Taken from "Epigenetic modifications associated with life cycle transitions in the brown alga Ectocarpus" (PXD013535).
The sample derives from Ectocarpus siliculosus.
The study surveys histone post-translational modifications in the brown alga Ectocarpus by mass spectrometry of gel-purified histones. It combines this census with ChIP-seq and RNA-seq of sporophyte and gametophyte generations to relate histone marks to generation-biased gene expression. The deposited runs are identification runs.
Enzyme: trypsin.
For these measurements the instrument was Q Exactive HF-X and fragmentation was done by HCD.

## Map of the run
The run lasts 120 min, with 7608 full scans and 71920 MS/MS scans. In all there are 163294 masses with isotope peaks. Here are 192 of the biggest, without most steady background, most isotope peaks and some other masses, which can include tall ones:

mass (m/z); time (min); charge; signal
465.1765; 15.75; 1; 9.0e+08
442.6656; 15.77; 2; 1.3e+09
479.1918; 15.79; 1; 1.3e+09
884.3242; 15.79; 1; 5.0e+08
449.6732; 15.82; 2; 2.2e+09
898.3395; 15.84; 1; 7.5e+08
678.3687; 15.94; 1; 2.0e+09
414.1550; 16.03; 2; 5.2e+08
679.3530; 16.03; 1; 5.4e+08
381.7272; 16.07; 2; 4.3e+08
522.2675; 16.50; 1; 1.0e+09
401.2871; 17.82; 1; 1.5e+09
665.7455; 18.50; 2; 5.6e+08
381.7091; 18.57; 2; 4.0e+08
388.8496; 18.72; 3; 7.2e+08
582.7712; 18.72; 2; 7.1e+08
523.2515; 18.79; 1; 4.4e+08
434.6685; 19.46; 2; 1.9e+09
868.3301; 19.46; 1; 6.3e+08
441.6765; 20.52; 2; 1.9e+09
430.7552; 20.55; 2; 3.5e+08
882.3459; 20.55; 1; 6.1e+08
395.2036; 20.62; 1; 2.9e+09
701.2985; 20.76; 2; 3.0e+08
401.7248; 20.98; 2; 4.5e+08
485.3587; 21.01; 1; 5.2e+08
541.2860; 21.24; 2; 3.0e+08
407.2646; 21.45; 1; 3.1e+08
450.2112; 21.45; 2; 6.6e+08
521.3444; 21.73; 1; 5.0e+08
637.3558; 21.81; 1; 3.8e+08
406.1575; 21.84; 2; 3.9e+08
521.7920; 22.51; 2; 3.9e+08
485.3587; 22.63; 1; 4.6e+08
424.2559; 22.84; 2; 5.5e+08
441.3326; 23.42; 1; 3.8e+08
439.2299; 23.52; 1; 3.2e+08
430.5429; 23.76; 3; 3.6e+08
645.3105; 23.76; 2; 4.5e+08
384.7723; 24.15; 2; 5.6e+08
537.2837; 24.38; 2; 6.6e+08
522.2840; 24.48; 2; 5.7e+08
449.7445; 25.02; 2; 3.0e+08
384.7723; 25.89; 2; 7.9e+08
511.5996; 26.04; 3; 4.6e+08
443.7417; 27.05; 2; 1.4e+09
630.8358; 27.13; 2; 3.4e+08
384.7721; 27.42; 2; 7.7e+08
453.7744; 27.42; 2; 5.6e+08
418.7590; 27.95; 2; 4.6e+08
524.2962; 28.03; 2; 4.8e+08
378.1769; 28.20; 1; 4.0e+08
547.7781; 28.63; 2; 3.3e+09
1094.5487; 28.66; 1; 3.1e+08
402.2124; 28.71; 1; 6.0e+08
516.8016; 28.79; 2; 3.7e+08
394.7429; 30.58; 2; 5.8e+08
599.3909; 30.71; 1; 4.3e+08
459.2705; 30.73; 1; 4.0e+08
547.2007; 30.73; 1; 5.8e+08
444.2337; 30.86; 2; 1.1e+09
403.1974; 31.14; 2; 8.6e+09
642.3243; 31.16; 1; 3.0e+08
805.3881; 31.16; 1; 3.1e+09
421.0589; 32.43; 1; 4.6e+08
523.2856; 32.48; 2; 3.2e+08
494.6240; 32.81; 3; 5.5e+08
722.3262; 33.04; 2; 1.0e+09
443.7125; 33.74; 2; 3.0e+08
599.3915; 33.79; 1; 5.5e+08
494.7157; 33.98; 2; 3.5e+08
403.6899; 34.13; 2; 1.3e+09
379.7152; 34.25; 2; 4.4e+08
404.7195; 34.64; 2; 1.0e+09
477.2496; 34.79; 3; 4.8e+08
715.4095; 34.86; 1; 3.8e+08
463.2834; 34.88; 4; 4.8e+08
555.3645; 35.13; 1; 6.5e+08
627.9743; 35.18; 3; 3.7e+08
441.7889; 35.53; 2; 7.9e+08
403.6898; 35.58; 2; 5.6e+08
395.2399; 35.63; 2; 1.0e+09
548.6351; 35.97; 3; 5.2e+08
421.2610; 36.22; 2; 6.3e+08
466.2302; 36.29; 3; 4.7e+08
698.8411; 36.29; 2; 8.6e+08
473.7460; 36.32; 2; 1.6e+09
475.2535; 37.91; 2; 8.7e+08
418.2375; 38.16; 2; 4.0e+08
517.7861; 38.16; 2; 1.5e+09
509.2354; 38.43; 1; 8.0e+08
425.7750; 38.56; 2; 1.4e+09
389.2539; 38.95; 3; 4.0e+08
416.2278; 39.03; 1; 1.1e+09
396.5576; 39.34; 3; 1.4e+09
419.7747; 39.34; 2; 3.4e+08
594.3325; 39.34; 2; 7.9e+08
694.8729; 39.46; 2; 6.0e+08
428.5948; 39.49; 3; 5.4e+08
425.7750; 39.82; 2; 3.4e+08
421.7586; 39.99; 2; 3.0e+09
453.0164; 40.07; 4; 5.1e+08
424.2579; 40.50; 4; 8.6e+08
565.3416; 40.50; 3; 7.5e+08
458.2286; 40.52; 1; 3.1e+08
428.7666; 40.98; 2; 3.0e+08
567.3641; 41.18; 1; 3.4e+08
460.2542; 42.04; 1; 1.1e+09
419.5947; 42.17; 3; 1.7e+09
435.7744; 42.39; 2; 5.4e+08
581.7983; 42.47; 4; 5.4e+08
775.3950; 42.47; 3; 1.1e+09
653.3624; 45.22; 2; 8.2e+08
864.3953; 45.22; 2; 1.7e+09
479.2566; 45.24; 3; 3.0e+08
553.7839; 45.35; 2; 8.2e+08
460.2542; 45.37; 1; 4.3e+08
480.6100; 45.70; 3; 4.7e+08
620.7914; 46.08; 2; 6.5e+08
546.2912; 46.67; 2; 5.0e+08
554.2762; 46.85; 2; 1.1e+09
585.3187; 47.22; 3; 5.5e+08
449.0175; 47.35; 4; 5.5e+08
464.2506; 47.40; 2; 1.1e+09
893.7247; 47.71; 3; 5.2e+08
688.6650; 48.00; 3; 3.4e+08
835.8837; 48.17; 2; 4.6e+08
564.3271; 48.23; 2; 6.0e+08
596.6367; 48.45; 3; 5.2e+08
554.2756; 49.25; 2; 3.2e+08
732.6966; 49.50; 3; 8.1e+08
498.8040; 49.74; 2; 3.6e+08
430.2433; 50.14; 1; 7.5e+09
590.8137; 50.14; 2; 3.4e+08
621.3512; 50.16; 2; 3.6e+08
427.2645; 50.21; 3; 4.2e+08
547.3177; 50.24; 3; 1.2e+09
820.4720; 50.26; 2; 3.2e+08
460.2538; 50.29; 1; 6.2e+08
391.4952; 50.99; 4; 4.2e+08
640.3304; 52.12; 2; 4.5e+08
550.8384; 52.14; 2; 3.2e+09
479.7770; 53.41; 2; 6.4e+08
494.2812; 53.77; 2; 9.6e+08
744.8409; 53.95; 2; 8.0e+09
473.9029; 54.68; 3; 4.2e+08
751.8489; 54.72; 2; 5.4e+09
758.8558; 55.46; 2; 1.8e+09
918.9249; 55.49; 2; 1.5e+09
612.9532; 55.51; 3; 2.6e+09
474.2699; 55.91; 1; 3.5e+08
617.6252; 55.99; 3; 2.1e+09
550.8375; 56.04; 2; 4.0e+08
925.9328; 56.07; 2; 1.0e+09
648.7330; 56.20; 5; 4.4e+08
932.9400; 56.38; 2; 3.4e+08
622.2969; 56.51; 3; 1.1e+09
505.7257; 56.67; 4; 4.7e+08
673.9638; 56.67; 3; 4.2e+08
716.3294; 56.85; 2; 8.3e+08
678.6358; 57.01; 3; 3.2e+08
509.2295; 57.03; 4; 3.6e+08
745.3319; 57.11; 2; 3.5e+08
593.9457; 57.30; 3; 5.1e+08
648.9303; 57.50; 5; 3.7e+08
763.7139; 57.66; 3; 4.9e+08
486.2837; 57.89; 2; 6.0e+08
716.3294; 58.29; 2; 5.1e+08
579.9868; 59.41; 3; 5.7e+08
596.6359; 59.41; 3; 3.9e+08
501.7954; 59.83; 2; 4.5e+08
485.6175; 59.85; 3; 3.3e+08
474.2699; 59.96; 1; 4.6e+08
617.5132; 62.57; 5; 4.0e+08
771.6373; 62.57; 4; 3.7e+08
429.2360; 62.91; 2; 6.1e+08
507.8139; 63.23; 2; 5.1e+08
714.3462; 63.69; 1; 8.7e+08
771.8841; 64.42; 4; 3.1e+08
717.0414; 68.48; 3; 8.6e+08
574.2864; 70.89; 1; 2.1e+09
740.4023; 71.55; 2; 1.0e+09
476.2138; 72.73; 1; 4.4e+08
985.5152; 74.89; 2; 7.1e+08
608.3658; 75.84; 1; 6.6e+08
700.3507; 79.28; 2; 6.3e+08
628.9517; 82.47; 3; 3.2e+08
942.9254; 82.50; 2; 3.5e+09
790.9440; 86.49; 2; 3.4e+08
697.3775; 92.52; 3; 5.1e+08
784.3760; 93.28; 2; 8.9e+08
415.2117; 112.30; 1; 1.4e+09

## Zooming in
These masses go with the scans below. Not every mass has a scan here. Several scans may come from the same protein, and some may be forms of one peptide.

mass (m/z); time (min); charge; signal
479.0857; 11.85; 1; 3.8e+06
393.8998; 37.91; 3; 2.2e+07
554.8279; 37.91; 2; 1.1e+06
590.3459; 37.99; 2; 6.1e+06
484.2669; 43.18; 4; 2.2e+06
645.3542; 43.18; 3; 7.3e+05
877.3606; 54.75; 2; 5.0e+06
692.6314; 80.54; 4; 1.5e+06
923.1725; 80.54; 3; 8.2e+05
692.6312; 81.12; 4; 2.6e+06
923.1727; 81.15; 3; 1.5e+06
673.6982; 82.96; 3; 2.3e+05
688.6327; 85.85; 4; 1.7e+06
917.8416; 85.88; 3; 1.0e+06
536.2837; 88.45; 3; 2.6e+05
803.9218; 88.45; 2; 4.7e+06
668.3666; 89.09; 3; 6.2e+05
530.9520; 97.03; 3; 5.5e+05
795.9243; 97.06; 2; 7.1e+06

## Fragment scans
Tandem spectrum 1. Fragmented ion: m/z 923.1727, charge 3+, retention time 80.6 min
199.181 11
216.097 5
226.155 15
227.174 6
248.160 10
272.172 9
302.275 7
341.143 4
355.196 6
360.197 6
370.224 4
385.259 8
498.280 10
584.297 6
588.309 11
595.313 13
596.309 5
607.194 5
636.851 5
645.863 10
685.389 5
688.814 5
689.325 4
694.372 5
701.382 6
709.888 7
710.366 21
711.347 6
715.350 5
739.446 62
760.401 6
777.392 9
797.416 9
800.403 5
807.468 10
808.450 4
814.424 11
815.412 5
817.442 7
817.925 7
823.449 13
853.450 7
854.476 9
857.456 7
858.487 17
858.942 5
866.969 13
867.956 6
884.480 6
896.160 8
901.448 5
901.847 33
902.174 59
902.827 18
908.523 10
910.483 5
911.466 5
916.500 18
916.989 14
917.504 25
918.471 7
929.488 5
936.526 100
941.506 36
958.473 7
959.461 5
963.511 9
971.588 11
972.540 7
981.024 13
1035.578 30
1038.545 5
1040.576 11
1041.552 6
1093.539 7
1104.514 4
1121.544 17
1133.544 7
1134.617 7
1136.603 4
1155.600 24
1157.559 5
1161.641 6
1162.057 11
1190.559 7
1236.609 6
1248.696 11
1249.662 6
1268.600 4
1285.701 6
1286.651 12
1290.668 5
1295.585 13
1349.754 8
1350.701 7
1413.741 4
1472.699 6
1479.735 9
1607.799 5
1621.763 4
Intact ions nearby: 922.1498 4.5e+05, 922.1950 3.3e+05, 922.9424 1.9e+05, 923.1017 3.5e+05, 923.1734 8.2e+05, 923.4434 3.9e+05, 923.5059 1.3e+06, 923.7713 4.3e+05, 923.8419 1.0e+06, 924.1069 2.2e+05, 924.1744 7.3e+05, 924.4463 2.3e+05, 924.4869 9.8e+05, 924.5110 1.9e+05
Potential peptides:
1. AGVNRPDLLPKEQTNVIDLVSM(ox)LTK - confident, 99%
Ion assignments: 936.526 -> b9 | 902.174 -> p-CH4SO+++ iso1 | 901.847 -> p-CH4SO+++ | 1035.578 -> y9 | 917.504 -> p-NH3+++ | 710.366 -> b7 | 916.500 -> y16++ | 823.449 -> b8 | 981.024 -> b18++ | 595.313 -> y5 | 866.969 -> b16++ | 1248.696 -> y11 | 248.160 -> y2 | 498.280 -> b5 | 645.863 -> b12++ | 807.468 -> y7 | 1349.754 -> y12 | 817.442 -> b15++ | 709.888 -> b13++ | 760.401 -> b14++ | 867.956 -> y15++ | 701.382 -> b13-NH3++ | 355.196 -> internal-PKE | 694.372 -> y6 | 636.851 -> b12-H2O++

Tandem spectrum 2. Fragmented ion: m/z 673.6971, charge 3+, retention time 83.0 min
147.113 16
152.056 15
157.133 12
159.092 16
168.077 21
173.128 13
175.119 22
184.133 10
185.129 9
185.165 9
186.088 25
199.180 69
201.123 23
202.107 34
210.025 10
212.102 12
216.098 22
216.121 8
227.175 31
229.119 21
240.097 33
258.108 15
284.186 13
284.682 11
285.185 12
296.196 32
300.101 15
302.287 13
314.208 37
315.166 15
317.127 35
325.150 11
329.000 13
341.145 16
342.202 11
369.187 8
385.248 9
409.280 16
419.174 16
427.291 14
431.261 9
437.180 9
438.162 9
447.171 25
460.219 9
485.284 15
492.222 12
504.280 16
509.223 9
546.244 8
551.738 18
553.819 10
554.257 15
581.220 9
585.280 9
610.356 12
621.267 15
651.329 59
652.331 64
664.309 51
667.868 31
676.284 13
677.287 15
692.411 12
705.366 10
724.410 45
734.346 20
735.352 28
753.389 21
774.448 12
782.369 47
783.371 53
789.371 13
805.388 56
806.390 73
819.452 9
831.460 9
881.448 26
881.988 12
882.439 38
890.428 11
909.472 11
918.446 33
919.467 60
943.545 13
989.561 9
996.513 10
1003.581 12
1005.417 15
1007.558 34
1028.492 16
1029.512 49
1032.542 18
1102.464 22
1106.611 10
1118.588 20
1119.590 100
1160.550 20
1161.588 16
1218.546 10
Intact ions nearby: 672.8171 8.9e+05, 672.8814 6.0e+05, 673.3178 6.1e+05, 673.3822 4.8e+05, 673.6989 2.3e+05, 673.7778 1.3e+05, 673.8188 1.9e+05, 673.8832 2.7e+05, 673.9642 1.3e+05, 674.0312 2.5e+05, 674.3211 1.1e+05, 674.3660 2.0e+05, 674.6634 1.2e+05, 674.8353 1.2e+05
Potential peptides:
1. EQTNVIDLVSM(ox)LTKGQVK - fairly confident, 90%
Ion assignments: 782.369 -> b7-H2O | 724.410 -> y13++ | 1007.558 -> y9 | 240.097 -> b2-H2O | 667.868 -> y12++ | 504.280 -> y9++ | 341.145 -> b3-H2O | 147.113 -> y1 | 554.257 -> b5-H2O | 258.108 -> b2 | 610.356 -> y11++ | 692.411 -> y13-CH4SO++ | 1106.611 -> y10 | 553.819 -> y10++ | 431.261 -> y4
Probable second peptide in the scan: LISLIAIEEGMR, 2+, precursor 672.88. Ions: 175.119 -> y1 | 227.175 -> b2 | 314.208 -> b3 | 427.291 -> b4 | 492.222 -> y4 | 621.267 -> y5 | 734.346 -> y6 | 805.388 -> y7 | 1118.588 -> y10

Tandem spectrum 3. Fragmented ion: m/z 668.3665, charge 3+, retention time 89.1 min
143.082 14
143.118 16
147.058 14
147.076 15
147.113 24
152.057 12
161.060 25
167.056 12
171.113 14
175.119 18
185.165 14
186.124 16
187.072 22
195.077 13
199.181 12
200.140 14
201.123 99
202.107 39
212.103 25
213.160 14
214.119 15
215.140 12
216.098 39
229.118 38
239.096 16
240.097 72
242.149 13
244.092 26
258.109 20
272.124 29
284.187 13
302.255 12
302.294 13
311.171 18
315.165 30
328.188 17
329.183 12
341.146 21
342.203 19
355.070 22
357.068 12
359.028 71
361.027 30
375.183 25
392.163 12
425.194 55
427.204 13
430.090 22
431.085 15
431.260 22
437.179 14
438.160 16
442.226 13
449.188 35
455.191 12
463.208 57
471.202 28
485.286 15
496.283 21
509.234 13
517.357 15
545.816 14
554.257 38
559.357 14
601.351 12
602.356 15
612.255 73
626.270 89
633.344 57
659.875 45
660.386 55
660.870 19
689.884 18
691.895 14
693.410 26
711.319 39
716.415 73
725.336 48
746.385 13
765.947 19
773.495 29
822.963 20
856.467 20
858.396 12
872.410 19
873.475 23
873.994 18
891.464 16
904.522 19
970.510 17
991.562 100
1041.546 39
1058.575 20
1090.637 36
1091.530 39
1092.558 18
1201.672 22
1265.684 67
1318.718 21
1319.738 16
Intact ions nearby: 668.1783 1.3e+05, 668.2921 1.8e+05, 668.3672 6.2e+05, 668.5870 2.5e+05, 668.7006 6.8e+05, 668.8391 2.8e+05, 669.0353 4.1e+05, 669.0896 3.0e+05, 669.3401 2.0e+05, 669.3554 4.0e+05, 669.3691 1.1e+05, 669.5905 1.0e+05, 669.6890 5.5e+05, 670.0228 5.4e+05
Against scan 2, the neutral mass is about 15.99 Da lighter. The peaks in common include that scan's b2, y1 and y4. Moved by the same mass, divided by the ion's charge: scan 2's y9 to 991.562, y9++ to 496.283, y10 to 1090.637, y10++ to 545.816, y11++ to 602.356.
Potential peptides:
1. EQTNVIDLVSMLTKGQVK - confident, 99%
Ion assignments: 991.562 -> y9 | 716.415 -> y13++ | 240.097 -> b2-H2O | 659.875 -> y12++ | 554.257 -> b5-H2O | 1090.637 -> y10 | 315.165 -> internal-TNV | 773.495 -> y7 | 147.113 -> y1 | 431.260 -> y4 | 496.283 -> y9++ | 341.146 -> b3-H2O | 1318.718 -> y12 | 258.109 -> b2 | 822.963 -> y15++ | 904.522 -> y8 | 342.203 -> internal-IDL | 765.947 -> y14++ | 328.188 -> internal-VID | 602.356 -> y11++ | 545.816 -> y10++ | 559.357 -> y5 | 442.226 -> internal-NVID | 455.191 -> b4-H2O

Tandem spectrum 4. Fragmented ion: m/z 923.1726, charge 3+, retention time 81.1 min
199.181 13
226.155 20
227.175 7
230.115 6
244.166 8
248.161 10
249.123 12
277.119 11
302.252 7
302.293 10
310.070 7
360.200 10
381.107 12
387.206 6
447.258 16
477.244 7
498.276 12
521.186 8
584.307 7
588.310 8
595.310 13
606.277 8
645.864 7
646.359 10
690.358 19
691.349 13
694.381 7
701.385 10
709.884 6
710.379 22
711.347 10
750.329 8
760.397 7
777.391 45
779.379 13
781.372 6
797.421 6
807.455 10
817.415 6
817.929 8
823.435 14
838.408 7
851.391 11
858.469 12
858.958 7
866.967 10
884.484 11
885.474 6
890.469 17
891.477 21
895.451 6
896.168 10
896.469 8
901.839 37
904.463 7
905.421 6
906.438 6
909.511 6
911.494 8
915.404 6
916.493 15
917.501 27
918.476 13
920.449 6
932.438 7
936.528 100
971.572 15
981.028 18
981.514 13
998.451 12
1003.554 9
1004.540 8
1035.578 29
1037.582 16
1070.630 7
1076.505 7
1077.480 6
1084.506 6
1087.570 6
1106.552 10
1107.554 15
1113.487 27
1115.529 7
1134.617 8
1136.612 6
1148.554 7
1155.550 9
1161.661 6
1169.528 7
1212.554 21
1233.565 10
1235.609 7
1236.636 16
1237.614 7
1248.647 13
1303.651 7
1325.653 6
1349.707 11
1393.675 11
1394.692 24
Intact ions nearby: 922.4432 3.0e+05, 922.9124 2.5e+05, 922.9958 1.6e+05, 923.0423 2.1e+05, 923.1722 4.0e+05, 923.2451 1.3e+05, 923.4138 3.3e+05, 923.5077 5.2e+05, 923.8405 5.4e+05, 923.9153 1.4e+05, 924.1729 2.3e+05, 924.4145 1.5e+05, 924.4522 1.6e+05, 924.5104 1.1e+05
Same precursor as scan 1. Shared peaks include that scan's b16++, b18++, y2, y5, y6, y7, y9 and y16++.
Potential peptides:
1. AGVNRPDLLPKEQTNVIDLVSM(ox)LTK - fairly confident, 90%
Ion assignments: 936.528 -> b9 | 901.839 -> p-CH4SO+++ | 1035.578 -> y9 | 917.501 -> p-NH3+++ | 981.028 -> b18++ | 1037.582 -> b19++ | 916.493 -> y16++ | 971.572 -> y9-CH4SO | 823.435 -> b8 | 595.310 -> y5 | 858.469 -> b16-NH3++ | 498.276 -> b5 | 248.161 -> y2 | 807.455 -> y7 | 701.385 -> b13-NH3++ | 866.967 -> b16++ | 858.958 -> y15-H2O++ | 645.864 -> b12++ | 904.463 -> y8-H2O | 694.381 -> y6 | 1161.661 -> b11 | 709.884 -> b13++

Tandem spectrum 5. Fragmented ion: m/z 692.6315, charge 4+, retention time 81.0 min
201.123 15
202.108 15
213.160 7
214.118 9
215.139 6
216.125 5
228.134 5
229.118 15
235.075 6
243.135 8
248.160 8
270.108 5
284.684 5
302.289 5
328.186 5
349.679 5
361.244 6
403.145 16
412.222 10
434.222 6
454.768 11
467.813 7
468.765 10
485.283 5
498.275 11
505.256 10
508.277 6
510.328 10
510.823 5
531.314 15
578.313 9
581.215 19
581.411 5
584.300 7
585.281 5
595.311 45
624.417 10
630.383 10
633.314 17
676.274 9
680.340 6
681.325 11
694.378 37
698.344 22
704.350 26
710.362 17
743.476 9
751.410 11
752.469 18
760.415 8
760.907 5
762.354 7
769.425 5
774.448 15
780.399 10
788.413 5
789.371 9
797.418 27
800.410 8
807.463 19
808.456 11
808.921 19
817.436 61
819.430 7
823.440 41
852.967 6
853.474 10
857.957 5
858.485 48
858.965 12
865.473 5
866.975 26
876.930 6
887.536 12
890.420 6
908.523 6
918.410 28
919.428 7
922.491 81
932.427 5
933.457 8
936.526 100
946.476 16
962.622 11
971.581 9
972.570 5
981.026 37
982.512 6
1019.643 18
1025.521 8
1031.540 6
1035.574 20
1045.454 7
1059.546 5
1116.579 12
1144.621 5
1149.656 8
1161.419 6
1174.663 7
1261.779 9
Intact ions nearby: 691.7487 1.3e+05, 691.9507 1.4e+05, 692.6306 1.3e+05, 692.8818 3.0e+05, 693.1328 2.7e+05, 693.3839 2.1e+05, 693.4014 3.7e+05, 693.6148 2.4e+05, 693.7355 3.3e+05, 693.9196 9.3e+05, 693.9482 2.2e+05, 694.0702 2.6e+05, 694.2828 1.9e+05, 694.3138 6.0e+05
The same neutral mass as scan 1, at another charge and at about the same time. Shared peaks include scan 1's b15++, b16++, b18++, y2, y5, y6, y7 and y9.
Potential peptides:
1. AGVNRPDLLPKEQTNVIDLVSM(ox)LTK - confident, 99%
Ion assignments: 936.526 -> b9 | 922.491 -> y8 | 817.436 -> b15++ | 858.485 -> y8-CH4SO | 595.311 -> y5 | 823.440 -> b8 | 981.026 -> b18++ | 694.378 -> y6 | 866.975 -> b16++ | 698.344 -> internal-PKEQTN | 1035.574 -> y9 | 807.463 -> y7 | 808.921 -> b15-NH3++ | 710.362 -> b7 | 229.118 -> internal-DL | 531.314 -> y5-CH4SO | 201.123 -> internal-DL-CO | 858.965 -> y15-H2O++ | 751.410 -> b14-H2O++ | 498.275 -> b5 | 630.383 -> y6-CH4SO | 412.222 -> b8++ | 468.765 -> b9++ | 578.313 -> b16+++ | 971.581 -> y9-CH4SO | 214.118 -> internal-VN | 248.160 -> y2 | 760.415 -> b14++ | 213.160 -> internal-VI | 584.300 -> internal-PKEQT | 508.277 -> y4 | 215.139 -> internal-LT | 235.075 -> internal-SM(ox) | 361.244 -> y3 | 857.957 -> b16-H2O++ | 228.134 -> b3 | 328.186 -> internal-VID
Probable second peptide in the scan: RLVVIGGGPIGLELAQAMQR, 3+, precursor 693.40. Ions: 505.256 -> y4 | 581.411 -> b5 | 633.314 -> y5 | 704.350 -> y6 | 946.476 -> y8 | 1116.579 -> y10

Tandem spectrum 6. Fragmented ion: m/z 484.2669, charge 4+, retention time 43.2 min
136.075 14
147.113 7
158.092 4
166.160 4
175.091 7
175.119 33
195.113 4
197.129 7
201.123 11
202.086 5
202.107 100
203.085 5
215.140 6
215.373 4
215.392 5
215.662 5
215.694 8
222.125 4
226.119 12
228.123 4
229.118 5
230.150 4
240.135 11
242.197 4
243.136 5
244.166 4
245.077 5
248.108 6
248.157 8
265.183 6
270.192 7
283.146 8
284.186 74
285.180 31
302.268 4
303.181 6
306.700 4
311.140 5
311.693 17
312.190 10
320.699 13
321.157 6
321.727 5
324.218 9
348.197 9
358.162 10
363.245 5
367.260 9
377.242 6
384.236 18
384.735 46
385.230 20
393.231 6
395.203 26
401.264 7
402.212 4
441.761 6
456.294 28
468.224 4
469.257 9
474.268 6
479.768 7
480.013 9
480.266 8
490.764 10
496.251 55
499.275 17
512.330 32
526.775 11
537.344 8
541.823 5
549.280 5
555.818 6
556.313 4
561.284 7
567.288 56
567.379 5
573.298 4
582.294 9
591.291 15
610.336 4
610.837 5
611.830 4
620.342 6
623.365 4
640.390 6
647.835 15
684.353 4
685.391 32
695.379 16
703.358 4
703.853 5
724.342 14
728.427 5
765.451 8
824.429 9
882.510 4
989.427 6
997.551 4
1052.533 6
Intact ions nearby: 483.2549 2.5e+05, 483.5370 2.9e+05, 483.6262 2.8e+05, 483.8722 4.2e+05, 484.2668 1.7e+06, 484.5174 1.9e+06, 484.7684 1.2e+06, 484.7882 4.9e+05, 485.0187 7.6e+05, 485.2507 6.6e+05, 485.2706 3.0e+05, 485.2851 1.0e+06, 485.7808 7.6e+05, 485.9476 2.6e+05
Potential peptides:
1. RINKQLEDLEKATGYR - confident, 99%
Ion assignments: 567.288 -> y5 | 496.251 -> y4 | 175.119 -> y1 | 512.330 -> b4 | 395.203 -> y3 | 384.236 -> b3 | 311.693 -> b5-H2O++ | 499.275 -> b8++ | 695.379 -> y6 | 647.835 -> y11++ | 591.291 -> y10++ | 136.075 -> imm Y | 320.699 -> b5++ | 201.123 -> internal-DL-CO | 526.775 -> y9++ | 312.190 -> b5-NH3++ | 358.162 -> internal-LED | 490.764 -> b8-NH3++ | 480.013 -> p-NH3++++ | 582.294 -> y10-H2O++ | 824.429 -> y7 | 469.257 -> y8++ | 348.197 -> y6++ | 248.157 -> b4-NH3++ | 480.266 -> b12+++ | 270.192 -> b2 | 479.768 -> p-H2O++++ | 620.342 -> b10++ | 555.818 -> b9++ | 377.242 -> b6++ | 640.390 -> b5 | 215.140 -> internal-LE-CO | 321.157 -> y2-NH3 | 1052.533 -> y9 | 441.761 -> b7++ | 229.118 -> internal-DL | 245.077 -> internal-ED | 243.136 -> internal-LE | 549.280 -> y5-H2O | 703.853 -> y12-NH3++ iso1 | 242.197 -> a2 | 997.551 -> b8 | 623.365 -> b5-NH3 | 882.510 -> b7 | 703.358 -> y12-NH3++ | 158.092 -> y1-NH3 | 611.830 -> b10-NH3++

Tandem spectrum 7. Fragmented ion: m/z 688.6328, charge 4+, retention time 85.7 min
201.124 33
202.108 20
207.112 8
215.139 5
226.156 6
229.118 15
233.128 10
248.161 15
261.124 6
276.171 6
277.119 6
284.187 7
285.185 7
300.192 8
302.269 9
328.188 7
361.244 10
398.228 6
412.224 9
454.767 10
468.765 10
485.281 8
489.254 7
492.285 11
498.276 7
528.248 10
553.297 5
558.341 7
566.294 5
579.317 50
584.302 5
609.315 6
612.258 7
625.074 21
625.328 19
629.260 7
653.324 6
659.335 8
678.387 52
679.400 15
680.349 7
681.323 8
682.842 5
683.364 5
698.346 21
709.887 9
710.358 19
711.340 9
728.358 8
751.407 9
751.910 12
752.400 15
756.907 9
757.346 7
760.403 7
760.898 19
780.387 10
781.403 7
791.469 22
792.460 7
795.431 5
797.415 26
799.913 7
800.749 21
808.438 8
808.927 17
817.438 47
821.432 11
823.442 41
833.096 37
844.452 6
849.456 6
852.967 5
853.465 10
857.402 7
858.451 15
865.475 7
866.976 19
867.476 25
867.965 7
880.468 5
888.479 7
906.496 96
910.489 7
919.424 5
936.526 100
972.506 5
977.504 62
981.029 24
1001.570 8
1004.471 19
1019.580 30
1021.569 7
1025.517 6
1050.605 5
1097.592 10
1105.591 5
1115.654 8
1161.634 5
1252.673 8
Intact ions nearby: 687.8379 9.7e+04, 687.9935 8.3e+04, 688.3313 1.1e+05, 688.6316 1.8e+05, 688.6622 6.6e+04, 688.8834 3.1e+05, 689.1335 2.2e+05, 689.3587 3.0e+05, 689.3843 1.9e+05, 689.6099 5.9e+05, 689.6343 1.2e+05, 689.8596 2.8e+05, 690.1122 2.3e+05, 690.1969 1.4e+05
Relative to scan 4, the neutral mass is about 15.99 Da lighter. Recurring here: that scan's b5, b8, b9, b13++, b16++, b18++ and y2. Moved by the same mass: that scan's y5 to 579.317, y6 to 678.387, y7 to 791.469, y9 to 1019.580.
Potential peptides:
1. AGVNRPDLLPKEQTNVIDLVSMLTK - confident, 99%
Ion assignments: 936.526 -> b9 | 906.496 -> y8 | 678.387 -> y6 | 579.317 -> y5 | 817.438 -> b15++ | 823.442 -> b8 | 201.124 -> internal-DL-CO | 1019.580 -> y9 | 867.476 -> b16++ iso1 | 981.029 -> b18++ | 791.469 -> y7 | 698.346 -> internal-PKEQTN | 866.976 -> b16++ | 710.358 -> b7 | 808.927 -> b15-NH3++ | 858.451 -> b16-NH3++ | 229.118 -> internal-DL | 248.161 -> y2 | 751.910 -> b14-NH3++ | 492.285 -> y4 | 361.244 -> y3 | 468.765 -> b9++ | 751.407 -> b14-H2O++ | 709.887 -> b13++ | 412.224 -> b8++ | 1001.570 -> y9-H2O | 300.192 -> internal-LVS | 808.438 -> b15-H2O++ | 1252.673 -> b23++ | 498.276 -> b5 | 888.479 -> y8-H2O | 328.188 -> internal-VID | 226.156 -> internal-PK | 972.506 -> b18-NH3++ | 584.302 -> internal-PKEQT | 215.139 -> internal-LT

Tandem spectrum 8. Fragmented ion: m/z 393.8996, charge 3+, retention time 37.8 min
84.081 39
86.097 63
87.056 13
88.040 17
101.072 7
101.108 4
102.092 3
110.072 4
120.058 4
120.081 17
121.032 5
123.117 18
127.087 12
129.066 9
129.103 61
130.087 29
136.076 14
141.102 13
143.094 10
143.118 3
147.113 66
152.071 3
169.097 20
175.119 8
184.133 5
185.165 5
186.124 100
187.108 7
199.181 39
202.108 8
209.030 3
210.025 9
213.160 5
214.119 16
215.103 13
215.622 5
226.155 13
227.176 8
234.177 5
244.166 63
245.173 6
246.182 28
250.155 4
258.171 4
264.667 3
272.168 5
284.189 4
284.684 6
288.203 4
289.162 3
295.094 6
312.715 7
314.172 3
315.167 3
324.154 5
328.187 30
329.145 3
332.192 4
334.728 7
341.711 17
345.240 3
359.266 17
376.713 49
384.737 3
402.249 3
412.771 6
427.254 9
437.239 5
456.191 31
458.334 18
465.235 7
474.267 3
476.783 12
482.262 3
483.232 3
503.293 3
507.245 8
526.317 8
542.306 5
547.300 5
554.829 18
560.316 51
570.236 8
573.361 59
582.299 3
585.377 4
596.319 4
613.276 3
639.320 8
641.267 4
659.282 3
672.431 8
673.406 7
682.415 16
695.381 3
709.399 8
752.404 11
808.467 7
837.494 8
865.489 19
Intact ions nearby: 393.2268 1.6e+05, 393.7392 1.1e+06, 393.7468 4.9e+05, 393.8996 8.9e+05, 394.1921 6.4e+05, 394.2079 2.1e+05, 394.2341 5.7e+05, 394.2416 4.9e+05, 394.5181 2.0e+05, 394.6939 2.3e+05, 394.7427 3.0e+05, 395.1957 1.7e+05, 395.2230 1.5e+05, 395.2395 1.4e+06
Potential peptides:
1. AGVNRPDLLPK - confident, 99%
Ion assignments: 147.113 -> y1 | 86.097 -> imm L/I | 244.166 -> y2 | 129.103 -> y1-H2O | 84.081 -> imm K-NH3 | 130.087 -> y1-NH3 | 554.829 -> y10++ | 88.040 -> imm D | 341.711 -> y6++ | 682.415 -> y6 | 226.155 -> y2-H2O | 87.056 -> imm N | 476.783 -> y8++ | 129.066 -> b2 | 526.317 -> y9++ | 101.072 -> a2 | 101.108 -> imm K | 483.232 -> internal-NRPD | 289.162 -> b6-H2O++

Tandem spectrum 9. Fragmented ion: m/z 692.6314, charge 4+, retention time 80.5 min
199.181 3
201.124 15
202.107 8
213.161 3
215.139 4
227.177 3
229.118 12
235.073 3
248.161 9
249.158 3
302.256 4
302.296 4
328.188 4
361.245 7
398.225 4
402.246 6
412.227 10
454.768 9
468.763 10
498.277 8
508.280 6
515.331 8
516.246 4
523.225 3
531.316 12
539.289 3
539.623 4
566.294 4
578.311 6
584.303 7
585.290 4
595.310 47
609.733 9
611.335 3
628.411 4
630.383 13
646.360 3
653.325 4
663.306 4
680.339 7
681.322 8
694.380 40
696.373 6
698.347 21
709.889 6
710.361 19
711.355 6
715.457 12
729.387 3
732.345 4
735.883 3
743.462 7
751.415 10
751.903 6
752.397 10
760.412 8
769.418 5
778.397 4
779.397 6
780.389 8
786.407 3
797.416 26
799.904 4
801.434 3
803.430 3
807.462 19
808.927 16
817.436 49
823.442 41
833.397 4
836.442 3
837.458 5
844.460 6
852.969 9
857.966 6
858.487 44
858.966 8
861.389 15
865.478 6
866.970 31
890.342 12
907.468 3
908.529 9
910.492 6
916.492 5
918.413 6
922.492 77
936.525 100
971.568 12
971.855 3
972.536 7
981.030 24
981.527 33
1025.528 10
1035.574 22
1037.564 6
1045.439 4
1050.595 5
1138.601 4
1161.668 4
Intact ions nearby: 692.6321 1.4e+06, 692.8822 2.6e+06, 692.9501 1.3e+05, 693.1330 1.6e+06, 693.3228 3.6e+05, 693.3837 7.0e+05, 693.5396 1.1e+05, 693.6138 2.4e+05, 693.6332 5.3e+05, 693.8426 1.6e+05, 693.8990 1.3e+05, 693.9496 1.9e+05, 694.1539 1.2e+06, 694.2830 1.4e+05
The same neutral mass as scan 1, at another charge and at about the same time. The peaks in common include scan 1's b16++, b18++, y2, y5, y6, y7, y9 and y16++.
Potential peptides:
1. AGVNRPDLLPKEQTNVIDLVSM(ox)LTK - confident, 99%
Ion assignments: 936.525 -> b9 | 922.492 -> y8 | 817.436 -> b15++ | 595.310 -> y5 | 858.487 -> y8-CH4SO | 823.442 -> b8 | 694.380 -> y6 | 981.527 -> b18++ iso1 | 866.970 -> b16++ | 981.030 -> b18++ | 1035.574 -> y9 | 698.347 -> internal-PKEQTN | 710.361 -> b7 | 807.462 -> y7 | 808.927 -> b15-NH3++ | 201.124 -> internal-DL-CO | 630.383 -> y6-CH4SO | 531.316 -> y5-CH4SO | 229.118 -> internal-DL | 751.415 -> b14-H2O++ | 412.227 -> b8++ | 468.763 -> b9++ | 248.161 -> y2 | 908.529 -> a9 | 858.966 -> y15-H2O++ | 498.277 -> b5 | 760.412 -> b14++ | 743.462 -> y7-CH4SO | 584.303 -> internal-PKEQT | 361.245 -> y3 | 751.903 -> b14-NH3++ | 1037.564 -> b19++ | 709.889 -> b13++ | 508.280 -> y4 | 578.311 -> b16+++ | 857.966 -> b16-H2O++ | 916.492 -> y16++ | 1161.668 -> b11 | 328.188 -> internal-VID | 215.139 -> internal-LT | 235.073 -> internal-SM(ox) | 199.181 -> internal-LL-CO | 611.335 -> y16+++ | 213.161 -> internal-VI | 227.177 -> internal-LL

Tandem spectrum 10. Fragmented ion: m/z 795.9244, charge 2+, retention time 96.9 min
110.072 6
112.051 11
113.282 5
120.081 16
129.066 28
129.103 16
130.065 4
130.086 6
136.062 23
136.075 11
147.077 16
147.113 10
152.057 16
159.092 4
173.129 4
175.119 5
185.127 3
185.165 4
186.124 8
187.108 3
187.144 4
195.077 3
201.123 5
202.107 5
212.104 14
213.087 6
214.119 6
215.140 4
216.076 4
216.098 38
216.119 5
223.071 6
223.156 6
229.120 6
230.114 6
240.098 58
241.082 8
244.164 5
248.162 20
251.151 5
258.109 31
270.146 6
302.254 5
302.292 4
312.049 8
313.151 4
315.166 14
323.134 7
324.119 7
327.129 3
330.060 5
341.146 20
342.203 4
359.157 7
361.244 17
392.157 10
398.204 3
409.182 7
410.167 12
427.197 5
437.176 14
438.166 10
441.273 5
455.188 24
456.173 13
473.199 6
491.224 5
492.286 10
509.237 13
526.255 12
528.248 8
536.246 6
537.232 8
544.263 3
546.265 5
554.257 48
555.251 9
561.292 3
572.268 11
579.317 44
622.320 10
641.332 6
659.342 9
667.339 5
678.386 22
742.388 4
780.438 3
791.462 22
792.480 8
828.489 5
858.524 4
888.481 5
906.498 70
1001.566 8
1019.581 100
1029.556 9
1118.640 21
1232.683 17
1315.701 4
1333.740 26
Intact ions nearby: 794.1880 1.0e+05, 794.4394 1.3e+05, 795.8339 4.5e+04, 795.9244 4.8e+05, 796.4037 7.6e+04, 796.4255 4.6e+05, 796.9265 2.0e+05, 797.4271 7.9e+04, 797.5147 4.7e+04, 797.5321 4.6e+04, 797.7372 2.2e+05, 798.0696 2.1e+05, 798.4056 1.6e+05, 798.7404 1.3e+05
Against scan 3, the neutral mass is about 412.24 Da lighter. The peaks in common include that scan's b2 and y1. Shifted by that mass: scan 3's y7 to 361.244 (y3 here), y8 to 492.286 (y4 here), y9 to 579.317 (y5 here), y10 to 678.386 (y6 here).
Potential peptides:
1. EQTNVIDLVSMLTK - confident, 99%
Ion assignments: 1019.581 -> y9 | 906.498 -> y8 | 240.098 -> b2-H2O | 554.257 -> b5-H2O | 579.317 -> y5 | 216.098 -> internal-TN | 258.109 -> b2 | 1333.740 -> y12 | 455.188 -> b4-H2O | 791.462 -> y7 | 678.386 -> y6 | 1118.640 -> y10 | 248.162 -> y2 | 341.146 -> b3-H2O | 361.244 -> y3 | 1232.683 -> y11 | 129.103 -> y1-H2O | 315.166 -> internal-TNV | 456.173 -> b4-NH3 | 572.268 -> b5 | 492.286 -> y4 | 147.113 -> y1 | 241.082 -> b2-NH3 | 1001.566 -> y9-H2O | 186.124 -> internal-NV-CO | 359.157 -> b3 | 214.119 -> internal-NV | 473.199 -> b4 | 230.114 -> a2 | 130.086 -> y1-NH3 | 229.120 -> internal-ID | 441.273 -> internal-VIDL | 201.123 -> internal-ID-CO | 888.481 -> y8-H2O | 667.339 -> b6-H2O | 187.144 -> internal-LT-CO | 342.203 -> internal-IDL | 215.140 -> internal-LT | 187.108 -> internal-VS

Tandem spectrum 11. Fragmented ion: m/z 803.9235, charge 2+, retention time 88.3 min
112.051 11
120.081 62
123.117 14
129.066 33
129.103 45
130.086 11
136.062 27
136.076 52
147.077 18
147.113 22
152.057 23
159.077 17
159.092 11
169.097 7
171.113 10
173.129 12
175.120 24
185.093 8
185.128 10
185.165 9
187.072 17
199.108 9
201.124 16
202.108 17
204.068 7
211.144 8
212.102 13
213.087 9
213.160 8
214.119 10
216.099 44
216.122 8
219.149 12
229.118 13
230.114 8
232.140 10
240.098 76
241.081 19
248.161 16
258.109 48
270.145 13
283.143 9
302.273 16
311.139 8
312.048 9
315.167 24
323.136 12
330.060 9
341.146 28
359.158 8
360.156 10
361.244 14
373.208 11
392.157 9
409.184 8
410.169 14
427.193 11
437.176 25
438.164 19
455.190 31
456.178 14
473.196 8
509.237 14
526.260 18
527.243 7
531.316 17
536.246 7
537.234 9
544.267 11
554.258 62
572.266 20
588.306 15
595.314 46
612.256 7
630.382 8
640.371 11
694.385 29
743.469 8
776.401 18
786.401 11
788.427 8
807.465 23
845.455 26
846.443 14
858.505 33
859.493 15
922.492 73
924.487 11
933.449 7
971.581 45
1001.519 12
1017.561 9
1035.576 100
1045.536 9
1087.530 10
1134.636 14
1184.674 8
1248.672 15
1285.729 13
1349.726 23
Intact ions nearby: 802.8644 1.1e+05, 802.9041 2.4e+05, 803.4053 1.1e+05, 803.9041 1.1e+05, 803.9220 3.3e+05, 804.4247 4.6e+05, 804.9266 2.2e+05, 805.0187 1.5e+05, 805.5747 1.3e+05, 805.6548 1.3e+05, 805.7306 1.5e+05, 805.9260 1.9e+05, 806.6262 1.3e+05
Against scan 10, the neutral mass is about 16.00 Da heavier. Recurring here: that scan's b2, b3, b4, b5, y1, y2 and y3. Moved by the same mass: scan 10's y5 to 595.314, y6 to 694.385, y7 to 807.465, y8 to 922.492, y9 to 1035.576.
Potential peptides:
1. EQTNVIDLVSM(ox)LTK - confident, 99%
Ion assignments: 1035.576 -> y9 | 240.098 -> b2-H2O | 922.492 -> y8 | 554.258 -> b5-H2O | 258.109 -> b2 | 595.314 -> y5 | 971.581 -> y9-CH4SO | 129.103 -> y1-H2O | 455.190 -> b4-H2O | 694.385 -> y6 | 341.146 -> b3-H2O | 315.167 -> internal-TNV | 807.465 -> y7 | 1349.726 -> y12 | 147.113 -> y1 | 572.266 -> b5 | 241.081 -> b2-NH3 | 531.316 -> y5-CH4SO | 248.161 -> y2 | 1248.672 -> y11 | 1134.636 -> y10 | 456.178 -> b4-NH3 | 361.244 -> y3 | 1285.729 -> y12-CH4SO | 130.086 -> y1-NH3 | 1017.561 -> y9-H2O | 359.158 -> b3 | 230.114 -> a2 | 630.382 -> y6-CH4SO | 473.196 -> b4 | 743.469 -> y7-CH4SO

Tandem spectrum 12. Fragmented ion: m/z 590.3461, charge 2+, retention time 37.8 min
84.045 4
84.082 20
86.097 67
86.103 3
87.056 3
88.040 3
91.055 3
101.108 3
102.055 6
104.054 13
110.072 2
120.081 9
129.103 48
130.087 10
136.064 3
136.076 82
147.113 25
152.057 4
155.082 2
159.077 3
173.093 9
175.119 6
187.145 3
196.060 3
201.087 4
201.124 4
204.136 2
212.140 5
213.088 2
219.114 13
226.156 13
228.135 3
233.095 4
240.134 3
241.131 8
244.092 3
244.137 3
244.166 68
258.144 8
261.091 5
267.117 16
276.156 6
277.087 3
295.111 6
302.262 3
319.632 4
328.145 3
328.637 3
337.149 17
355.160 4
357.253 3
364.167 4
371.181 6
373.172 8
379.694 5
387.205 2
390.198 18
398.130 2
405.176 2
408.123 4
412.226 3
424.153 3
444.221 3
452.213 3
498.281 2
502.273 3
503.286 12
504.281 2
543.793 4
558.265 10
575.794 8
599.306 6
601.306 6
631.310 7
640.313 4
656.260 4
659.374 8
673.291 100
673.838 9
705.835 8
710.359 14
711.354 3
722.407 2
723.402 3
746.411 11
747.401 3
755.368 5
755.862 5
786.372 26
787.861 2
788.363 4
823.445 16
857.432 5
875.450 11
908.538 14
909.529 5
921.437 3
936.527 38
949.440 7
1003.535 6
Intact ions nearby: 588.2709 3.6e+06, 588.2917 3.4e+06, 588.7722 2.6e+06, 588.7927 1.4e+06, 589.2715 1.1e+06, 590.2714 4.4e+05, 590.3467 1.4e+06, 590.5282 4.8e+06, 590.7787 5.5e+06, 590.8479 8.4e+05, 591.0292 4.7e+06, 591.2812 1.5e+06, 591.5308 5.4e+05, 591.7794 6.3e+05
Compared with scan 7, this peptide measures about 1571.82 Da lighter. Shared peaks include scan 7's b5, b7, b8, b8++ and b9.
Potential peptides:
1. AGVNRPDLLPK - confident, 99%
Ion assignments: 244.166 -> y2 | 86.097 -> imm L/I | 129.103 -> y1-H2O | 936.527 -> b9 | 147.113 -> y1 | 84.082 -> imm K-NH3 | 823.445 -> b8 | 710.359 -> b7 | 908.538 -> a9 | 226.156 -> y2-H2O | 130.087 -> y1-NH3 | 241.131 -> b5-NH3++ | 101.108 -> imm K | 88.040 -> imm D | 357.253 -> y3 | 87.056 -> imm N | 228.135 -> b3 | 412.226 -> b8++ | 498.281 -> b5
Probable second peptide in the scan: TREGNDLYMEM(ox)KESGVINEK, 4+, precursor 590.53. Ions: 276.156 -> y2 | 390.198 -> y3 | 444.221 -> b4 | 503.286 -> y4 | 558.265 -> b5 | 659.374 -> y6 | 673.291 -> b6 | 746.411 -> y7 | 786.372 -> b7 | 875.450 -> y8 | 949.440 -> b8

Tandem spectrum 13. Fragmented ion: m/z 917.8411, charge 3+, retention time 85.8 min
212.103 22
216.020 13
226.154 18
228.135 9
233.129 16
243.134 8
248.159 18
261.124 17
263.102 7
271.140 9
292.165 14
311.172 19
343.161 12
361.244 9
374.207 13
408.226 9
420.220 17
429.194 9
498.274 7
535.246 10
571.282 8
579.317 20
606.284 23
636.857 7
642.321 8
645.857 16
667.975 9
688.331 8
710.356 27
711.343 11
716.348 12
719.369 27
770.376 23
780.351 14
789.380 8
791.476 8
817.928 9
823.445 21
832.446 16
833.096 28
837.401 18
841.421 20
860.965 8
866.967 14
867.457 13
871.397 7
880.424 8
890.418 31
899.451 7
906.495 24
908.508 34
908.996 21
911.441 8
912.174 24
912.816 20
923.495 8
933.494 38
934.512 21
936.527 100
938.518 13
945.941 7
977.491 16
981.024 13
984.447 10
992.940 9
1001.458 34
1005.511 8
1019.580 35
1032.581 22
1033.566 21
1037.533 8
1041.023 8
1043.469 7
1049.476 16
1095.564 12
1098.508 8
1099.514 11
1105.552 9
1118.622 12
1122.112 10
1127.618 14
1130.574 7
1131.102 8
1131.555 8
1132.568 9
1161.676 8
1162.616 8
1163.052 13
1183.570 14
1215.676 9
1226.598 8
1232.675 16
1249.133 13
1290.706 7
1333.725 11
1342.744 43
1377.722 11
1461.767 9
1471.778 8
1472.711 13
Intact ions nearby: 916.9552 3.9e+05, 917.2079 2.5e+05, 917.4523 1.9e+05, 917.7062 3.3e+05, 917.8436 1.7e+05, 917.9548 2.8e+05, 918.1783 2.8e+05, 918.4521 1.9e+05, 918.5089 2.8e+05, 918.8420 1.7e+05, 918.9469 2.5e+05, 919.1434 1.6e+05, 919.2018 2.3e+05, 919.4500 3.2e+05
The same neutral mass as scan 7, at another charge and at about the same time. Recurring here: that scan's b16++, b18++, y2, y3, y5, y7, y8 and y9.
Potential peptides:
1. AGVNRPDLLPKEQTNVIDLVSMLTK - confident, 99%
Ion assignments: 936.527 -> b9 | 1019.580 -> y9 | 908.508 -> y16++ | 710.356 -> b7 | 906.495 -> y8 | 912.174 -> p-NH3+++ | 823.445 -> b8 | 1033.566 -> b10 | 579.317 -> y5 | 248.159 -> y2 | 645.857 -> b12++ | 1232.675 -> y11 | 866.967 -> b16++ | 1127.618 -> y20++ | 981.024 -> b18++ | 1118.622 -> y20-H2O++ | 1333.725 -> y12 | 1122.112 -> b21-NH3++ | 1215.676 -> y11-NH3 | 361.244 -> y3 | 228.135 -> b3 | 271.140 -> internal-GVN | 923.495 -> b17++ | 1161.676 -> b11 | 791.476 -> y7 | 636.857 -> b12-H2O++ | 1290.706 -> b12 | 498.274 -> b5

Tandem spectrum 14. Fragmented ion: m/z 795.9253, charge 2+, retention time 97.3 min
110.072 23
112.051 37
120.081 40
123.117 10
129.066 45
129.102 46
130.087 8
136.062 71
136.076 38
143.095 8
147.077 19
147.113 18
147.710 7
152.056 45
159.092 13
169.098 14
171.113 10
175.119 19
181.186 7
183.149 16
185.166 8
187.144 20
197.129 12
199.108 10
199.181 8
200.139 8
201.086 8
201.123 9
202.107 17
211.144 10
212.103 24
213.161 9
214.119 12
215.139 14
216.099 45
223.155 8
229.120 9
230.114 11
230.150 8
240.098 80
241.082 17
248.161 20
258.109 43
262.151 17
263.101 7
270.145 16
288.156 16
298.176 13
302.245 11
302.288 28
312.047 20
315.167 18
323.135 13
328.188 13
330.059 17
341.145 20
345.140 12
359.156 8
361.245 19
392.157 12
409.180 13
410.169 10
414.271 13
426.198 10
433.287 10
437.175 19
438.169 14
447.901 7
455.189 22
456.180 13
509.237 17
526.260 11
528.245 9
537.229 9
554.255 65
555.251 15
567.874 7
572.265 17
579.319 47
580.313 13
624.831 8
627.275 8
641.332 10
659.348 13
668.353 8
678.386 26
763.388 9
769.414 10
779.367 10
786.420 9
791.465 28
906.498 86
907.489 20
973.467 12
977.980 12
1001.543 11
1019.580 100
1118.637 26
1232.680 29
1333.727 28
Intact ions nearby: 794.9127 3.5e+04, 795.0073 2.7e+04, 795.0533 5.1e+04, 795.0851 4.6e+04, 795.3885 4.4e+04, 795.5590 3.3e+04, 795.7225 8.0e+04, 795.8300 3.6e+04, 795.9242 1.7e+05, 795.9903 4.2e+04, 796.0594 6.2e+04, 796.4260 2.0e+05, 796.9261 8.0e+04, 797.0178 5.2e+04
Same precursor as scan 10 and at about the same time. Shared peaks include that scan's y3, y5, y6, y7, y8, y9, y11 and y12.
Potential peptides:
1. EQTNVIDLVSMLTK - confident, 99%
Ion assignments: 1019.580 -> y9 | 906.498 -> y8 | 240.098 -> b2-H2O | 554.255 -> b5-H2O | 579.319 -> y5 | 129.102 -> y1-H2O | 258.109 -> b2 | 1232.680 -> y11 | 791.465 -> y7 | 1333.727 -> y12 | 678.386 -> y6 | 455.189 -> b4-H2O | 248.161 -> y2 | 341.145 -> b3-H2O | 361.245 -> y3 | 147.113 -> y1 | 315.167 -> internal-TNV | 241.082 -> b2-NH3 | 572.265 -> b5 | 328.188 -> internal-VID | 230.114 -> a2 | 130.087 -> y1-NH3 | 359.156 -> b3 | 230.150 -> y2-H2O

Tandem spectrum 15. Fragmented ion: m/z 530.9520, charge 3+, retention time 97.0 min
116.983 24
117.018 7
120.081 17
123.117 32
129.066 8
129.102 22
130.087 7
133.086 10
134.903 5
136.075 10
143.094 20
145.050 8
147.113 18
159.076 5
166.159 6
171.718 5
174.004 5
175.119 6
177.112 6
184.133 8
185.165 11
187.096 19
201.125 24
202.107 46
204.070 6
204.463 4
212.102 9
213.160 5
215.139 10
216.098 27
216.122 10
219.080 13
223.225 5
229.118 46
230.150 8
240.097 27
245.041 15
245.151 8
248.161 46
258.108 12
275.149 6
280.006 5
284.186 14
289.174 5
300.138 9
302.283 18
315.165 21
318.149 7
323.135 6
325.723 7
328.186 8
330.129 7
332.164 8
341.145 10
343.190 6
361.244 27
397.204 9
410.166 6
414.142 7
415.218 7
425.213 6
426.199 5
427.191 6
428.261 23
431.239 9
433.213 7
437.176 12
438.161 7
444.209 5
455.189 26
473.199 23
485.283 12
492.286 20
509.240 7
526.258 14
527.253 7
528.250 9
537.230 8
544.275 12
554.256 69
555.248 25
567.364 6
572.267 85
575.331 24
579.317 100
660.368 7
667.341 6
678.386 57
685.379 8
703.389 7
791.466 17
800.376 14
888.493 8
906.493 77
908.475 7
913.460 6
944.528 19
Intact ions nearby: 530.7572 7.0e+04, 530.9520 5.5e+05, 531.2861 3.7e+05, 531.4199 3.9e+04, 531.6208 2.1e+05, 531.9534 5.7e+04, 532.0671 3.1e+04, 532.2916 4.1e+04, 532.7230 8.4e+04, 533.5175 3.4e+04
Same neutral mass as scan 10, at another charge and at about the same time. The peaks in common include that scan's y1, y2, y3, y4, y5, y6, y7 and y8.
Potential peptides:
1. EQTNVIDLVSMLTK - confident, 99%
Ion assignments: 579.317 -> y5 | 572.267 -> b5 | 906.493 -> y8 | 554.256 -> b5-H2O | 678.386 -> y6 | 229.118 -> internal-ID | 248.161 -> y2 | 216.098 -> internal-TN | 240.097 -> b2-H2O | 361.244 -> y3 | 455.189 -> b4-H2O | 201.125 -> internal-ID-CO | 473.199 -> b4 | 129.102 -> y1-H2O | 315.165 -> internal-TNV | 492.286 -> y4 | 147.113 -> y1 | 791.466 -> y7 | 800.376 -> b7 | 219.080 -> internal-SM | 544.275 -> a5 | 258.108 -> b2 | 185.165 -> internal-VI-CO | 341.145 -> b3-H2O | 215.139 -> internal-LT | 300.138 -> internal-VSM-H2O | 230.150 -> y2-H2O | 888.493 -> y8-H2O | 328.186 -> internal-VID | 332.164 -> internal-SML | 433.213 -> internal-SMLT | 130.087 -> y1-NH3 | 318.149 -> internal-VSM | 660.368 -> y6-H2O | 415.218 -> internal-DLVS | 913.460 -> b8 | 667.341 -> b6-H2O | 213.160 -> internal-VI

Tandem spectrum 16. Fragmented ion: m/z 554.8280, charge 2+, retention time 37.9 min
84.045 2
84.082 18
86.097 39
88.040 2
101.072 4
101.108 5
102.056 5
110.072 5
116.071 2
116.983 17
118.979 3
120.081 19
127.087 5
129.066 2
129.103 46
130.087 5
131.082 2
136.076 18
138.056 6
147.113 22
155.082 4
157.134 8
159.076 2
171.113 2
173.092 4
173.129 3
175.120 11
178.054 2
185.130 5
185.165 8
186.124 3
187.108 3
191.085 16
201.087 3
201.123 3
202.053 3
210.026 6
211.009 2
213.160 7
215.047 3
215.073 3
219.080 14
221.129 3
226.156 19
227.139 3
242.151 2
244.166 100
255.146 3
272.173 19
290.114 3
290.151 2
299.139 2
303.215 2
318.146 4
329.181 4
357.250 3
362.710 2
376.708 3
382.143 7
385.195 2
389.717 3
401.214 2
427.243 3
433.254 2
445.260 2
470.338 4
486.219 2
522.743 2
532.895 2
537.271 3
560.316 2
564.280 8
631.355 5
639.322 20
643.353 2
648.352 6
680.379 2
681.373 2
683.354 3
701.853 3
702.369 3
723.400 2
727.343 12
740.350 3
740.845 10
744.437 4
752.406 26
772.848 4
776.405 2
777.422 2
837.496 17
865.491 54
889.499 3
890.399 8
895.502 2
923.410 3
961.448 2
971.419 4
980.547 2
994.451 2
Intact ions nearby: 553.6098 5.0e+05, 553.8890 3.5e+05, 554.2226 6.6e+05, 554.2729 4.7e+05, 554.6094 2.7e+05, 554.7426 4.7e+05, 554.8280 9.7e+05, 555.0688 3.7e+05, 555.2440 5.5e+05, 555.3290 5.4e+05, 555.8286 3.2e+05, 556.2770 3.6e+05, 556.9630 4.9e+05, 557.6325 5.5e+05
Compared with scan 12, the neutral mass is about 71.04 Da lighter. Recurring here: scan 12's y1, y2 and y3. Shifted by that mass, divided by the ion's charge: scan 12's b5 to 427.243 (b4 here), b7 to 639.322 (b6 here), b8 to 752.406 (b7 here), b8++ to 376.708 (b7++ here), b9 to 865.491 (b8 here).
Potential peptides:
1. GVNRPDLLPK - confident, 98%
Ion assignments: 244.166 -> y2 | 865.491 -> b8 | 129.103 -> a2 | 86.097 -> imm L/I | 752.406 -> b7 | 147.113 -> y1 | 639.322 -> b6 | 226.156 -> y2-H2O | 84.082 -> imm K-NH3 | 837.496 -> a8 | 101.108 -> imm K | 130.087 -> y1-NH3 | 470.338 -> y4 | 376.708 -> b7++ | 427.243 -> b4 | 357.250 -> y3 | 227.139 -> y2-NH3 | 433.254 -> b8++ | 88.040 -> imm D

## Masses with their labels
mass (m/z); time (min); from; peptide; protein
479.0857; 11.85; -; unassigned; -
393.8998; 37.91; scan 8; AGVNRPDLLPK; oec?
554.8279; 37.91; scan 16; GVNRPDLLPK; oec?
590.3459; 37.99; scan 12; AGVNRPDLLPK; oec?
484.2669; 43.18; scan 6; RINKQLEDLEKATGYR; oec?
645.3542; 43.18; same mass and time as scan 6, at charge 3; RINKQLEDLEKATGYR; oec?
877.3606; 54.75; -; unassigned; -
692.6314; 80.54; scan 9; AGVNRPDLLPKEQTNVIDLVSM(ox)LTK; oec?
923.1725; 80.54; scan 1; AGVNRPDLLPKEQTNVIDLVSM(ox)LTK; oec?
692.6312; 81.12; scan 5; AGVNRPDLLPKEQTNVIDLVSM(ox)LTK; oec?
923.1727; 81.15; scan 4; AGVNRPDLLPKEQTNVIDLVSM(ox)LTK; oec?
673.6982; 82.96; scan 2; EQTNVIDLVSM(ox)LTKGQVK; oec?
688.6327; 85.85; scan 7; AGVNRPDLLPKEQTNVIDLVSMLTK; oec?
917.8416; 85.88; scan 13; AGVNRPDLLPKEQTNVIDLVSMLTK; oec?
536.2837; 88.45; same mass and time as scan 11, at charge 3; EQTNVIDLVSM(ox)LTK; oec?
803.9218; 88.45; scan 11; EQTNVIDLVSM(ox)LTK; oec?
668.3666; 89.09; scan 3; EQTNVIDLVSMLTKGQVK; oec?
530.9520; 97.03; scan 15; EQTNVIDLVSMLTK; oec?
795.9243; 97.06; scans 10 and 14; EQTNVIDLVSMLTK; oec?

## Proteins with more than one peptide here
- Scans 1, 2, 3, 4, 5, 6, 7, 8, 9, 10, 11, 12, 13, 14, 15 and 16: 6 peptides of Thylakoid lumen 15.0 kDa protein (oec?, D8LD75). These scans cover residues 100-144 of its 269 residues.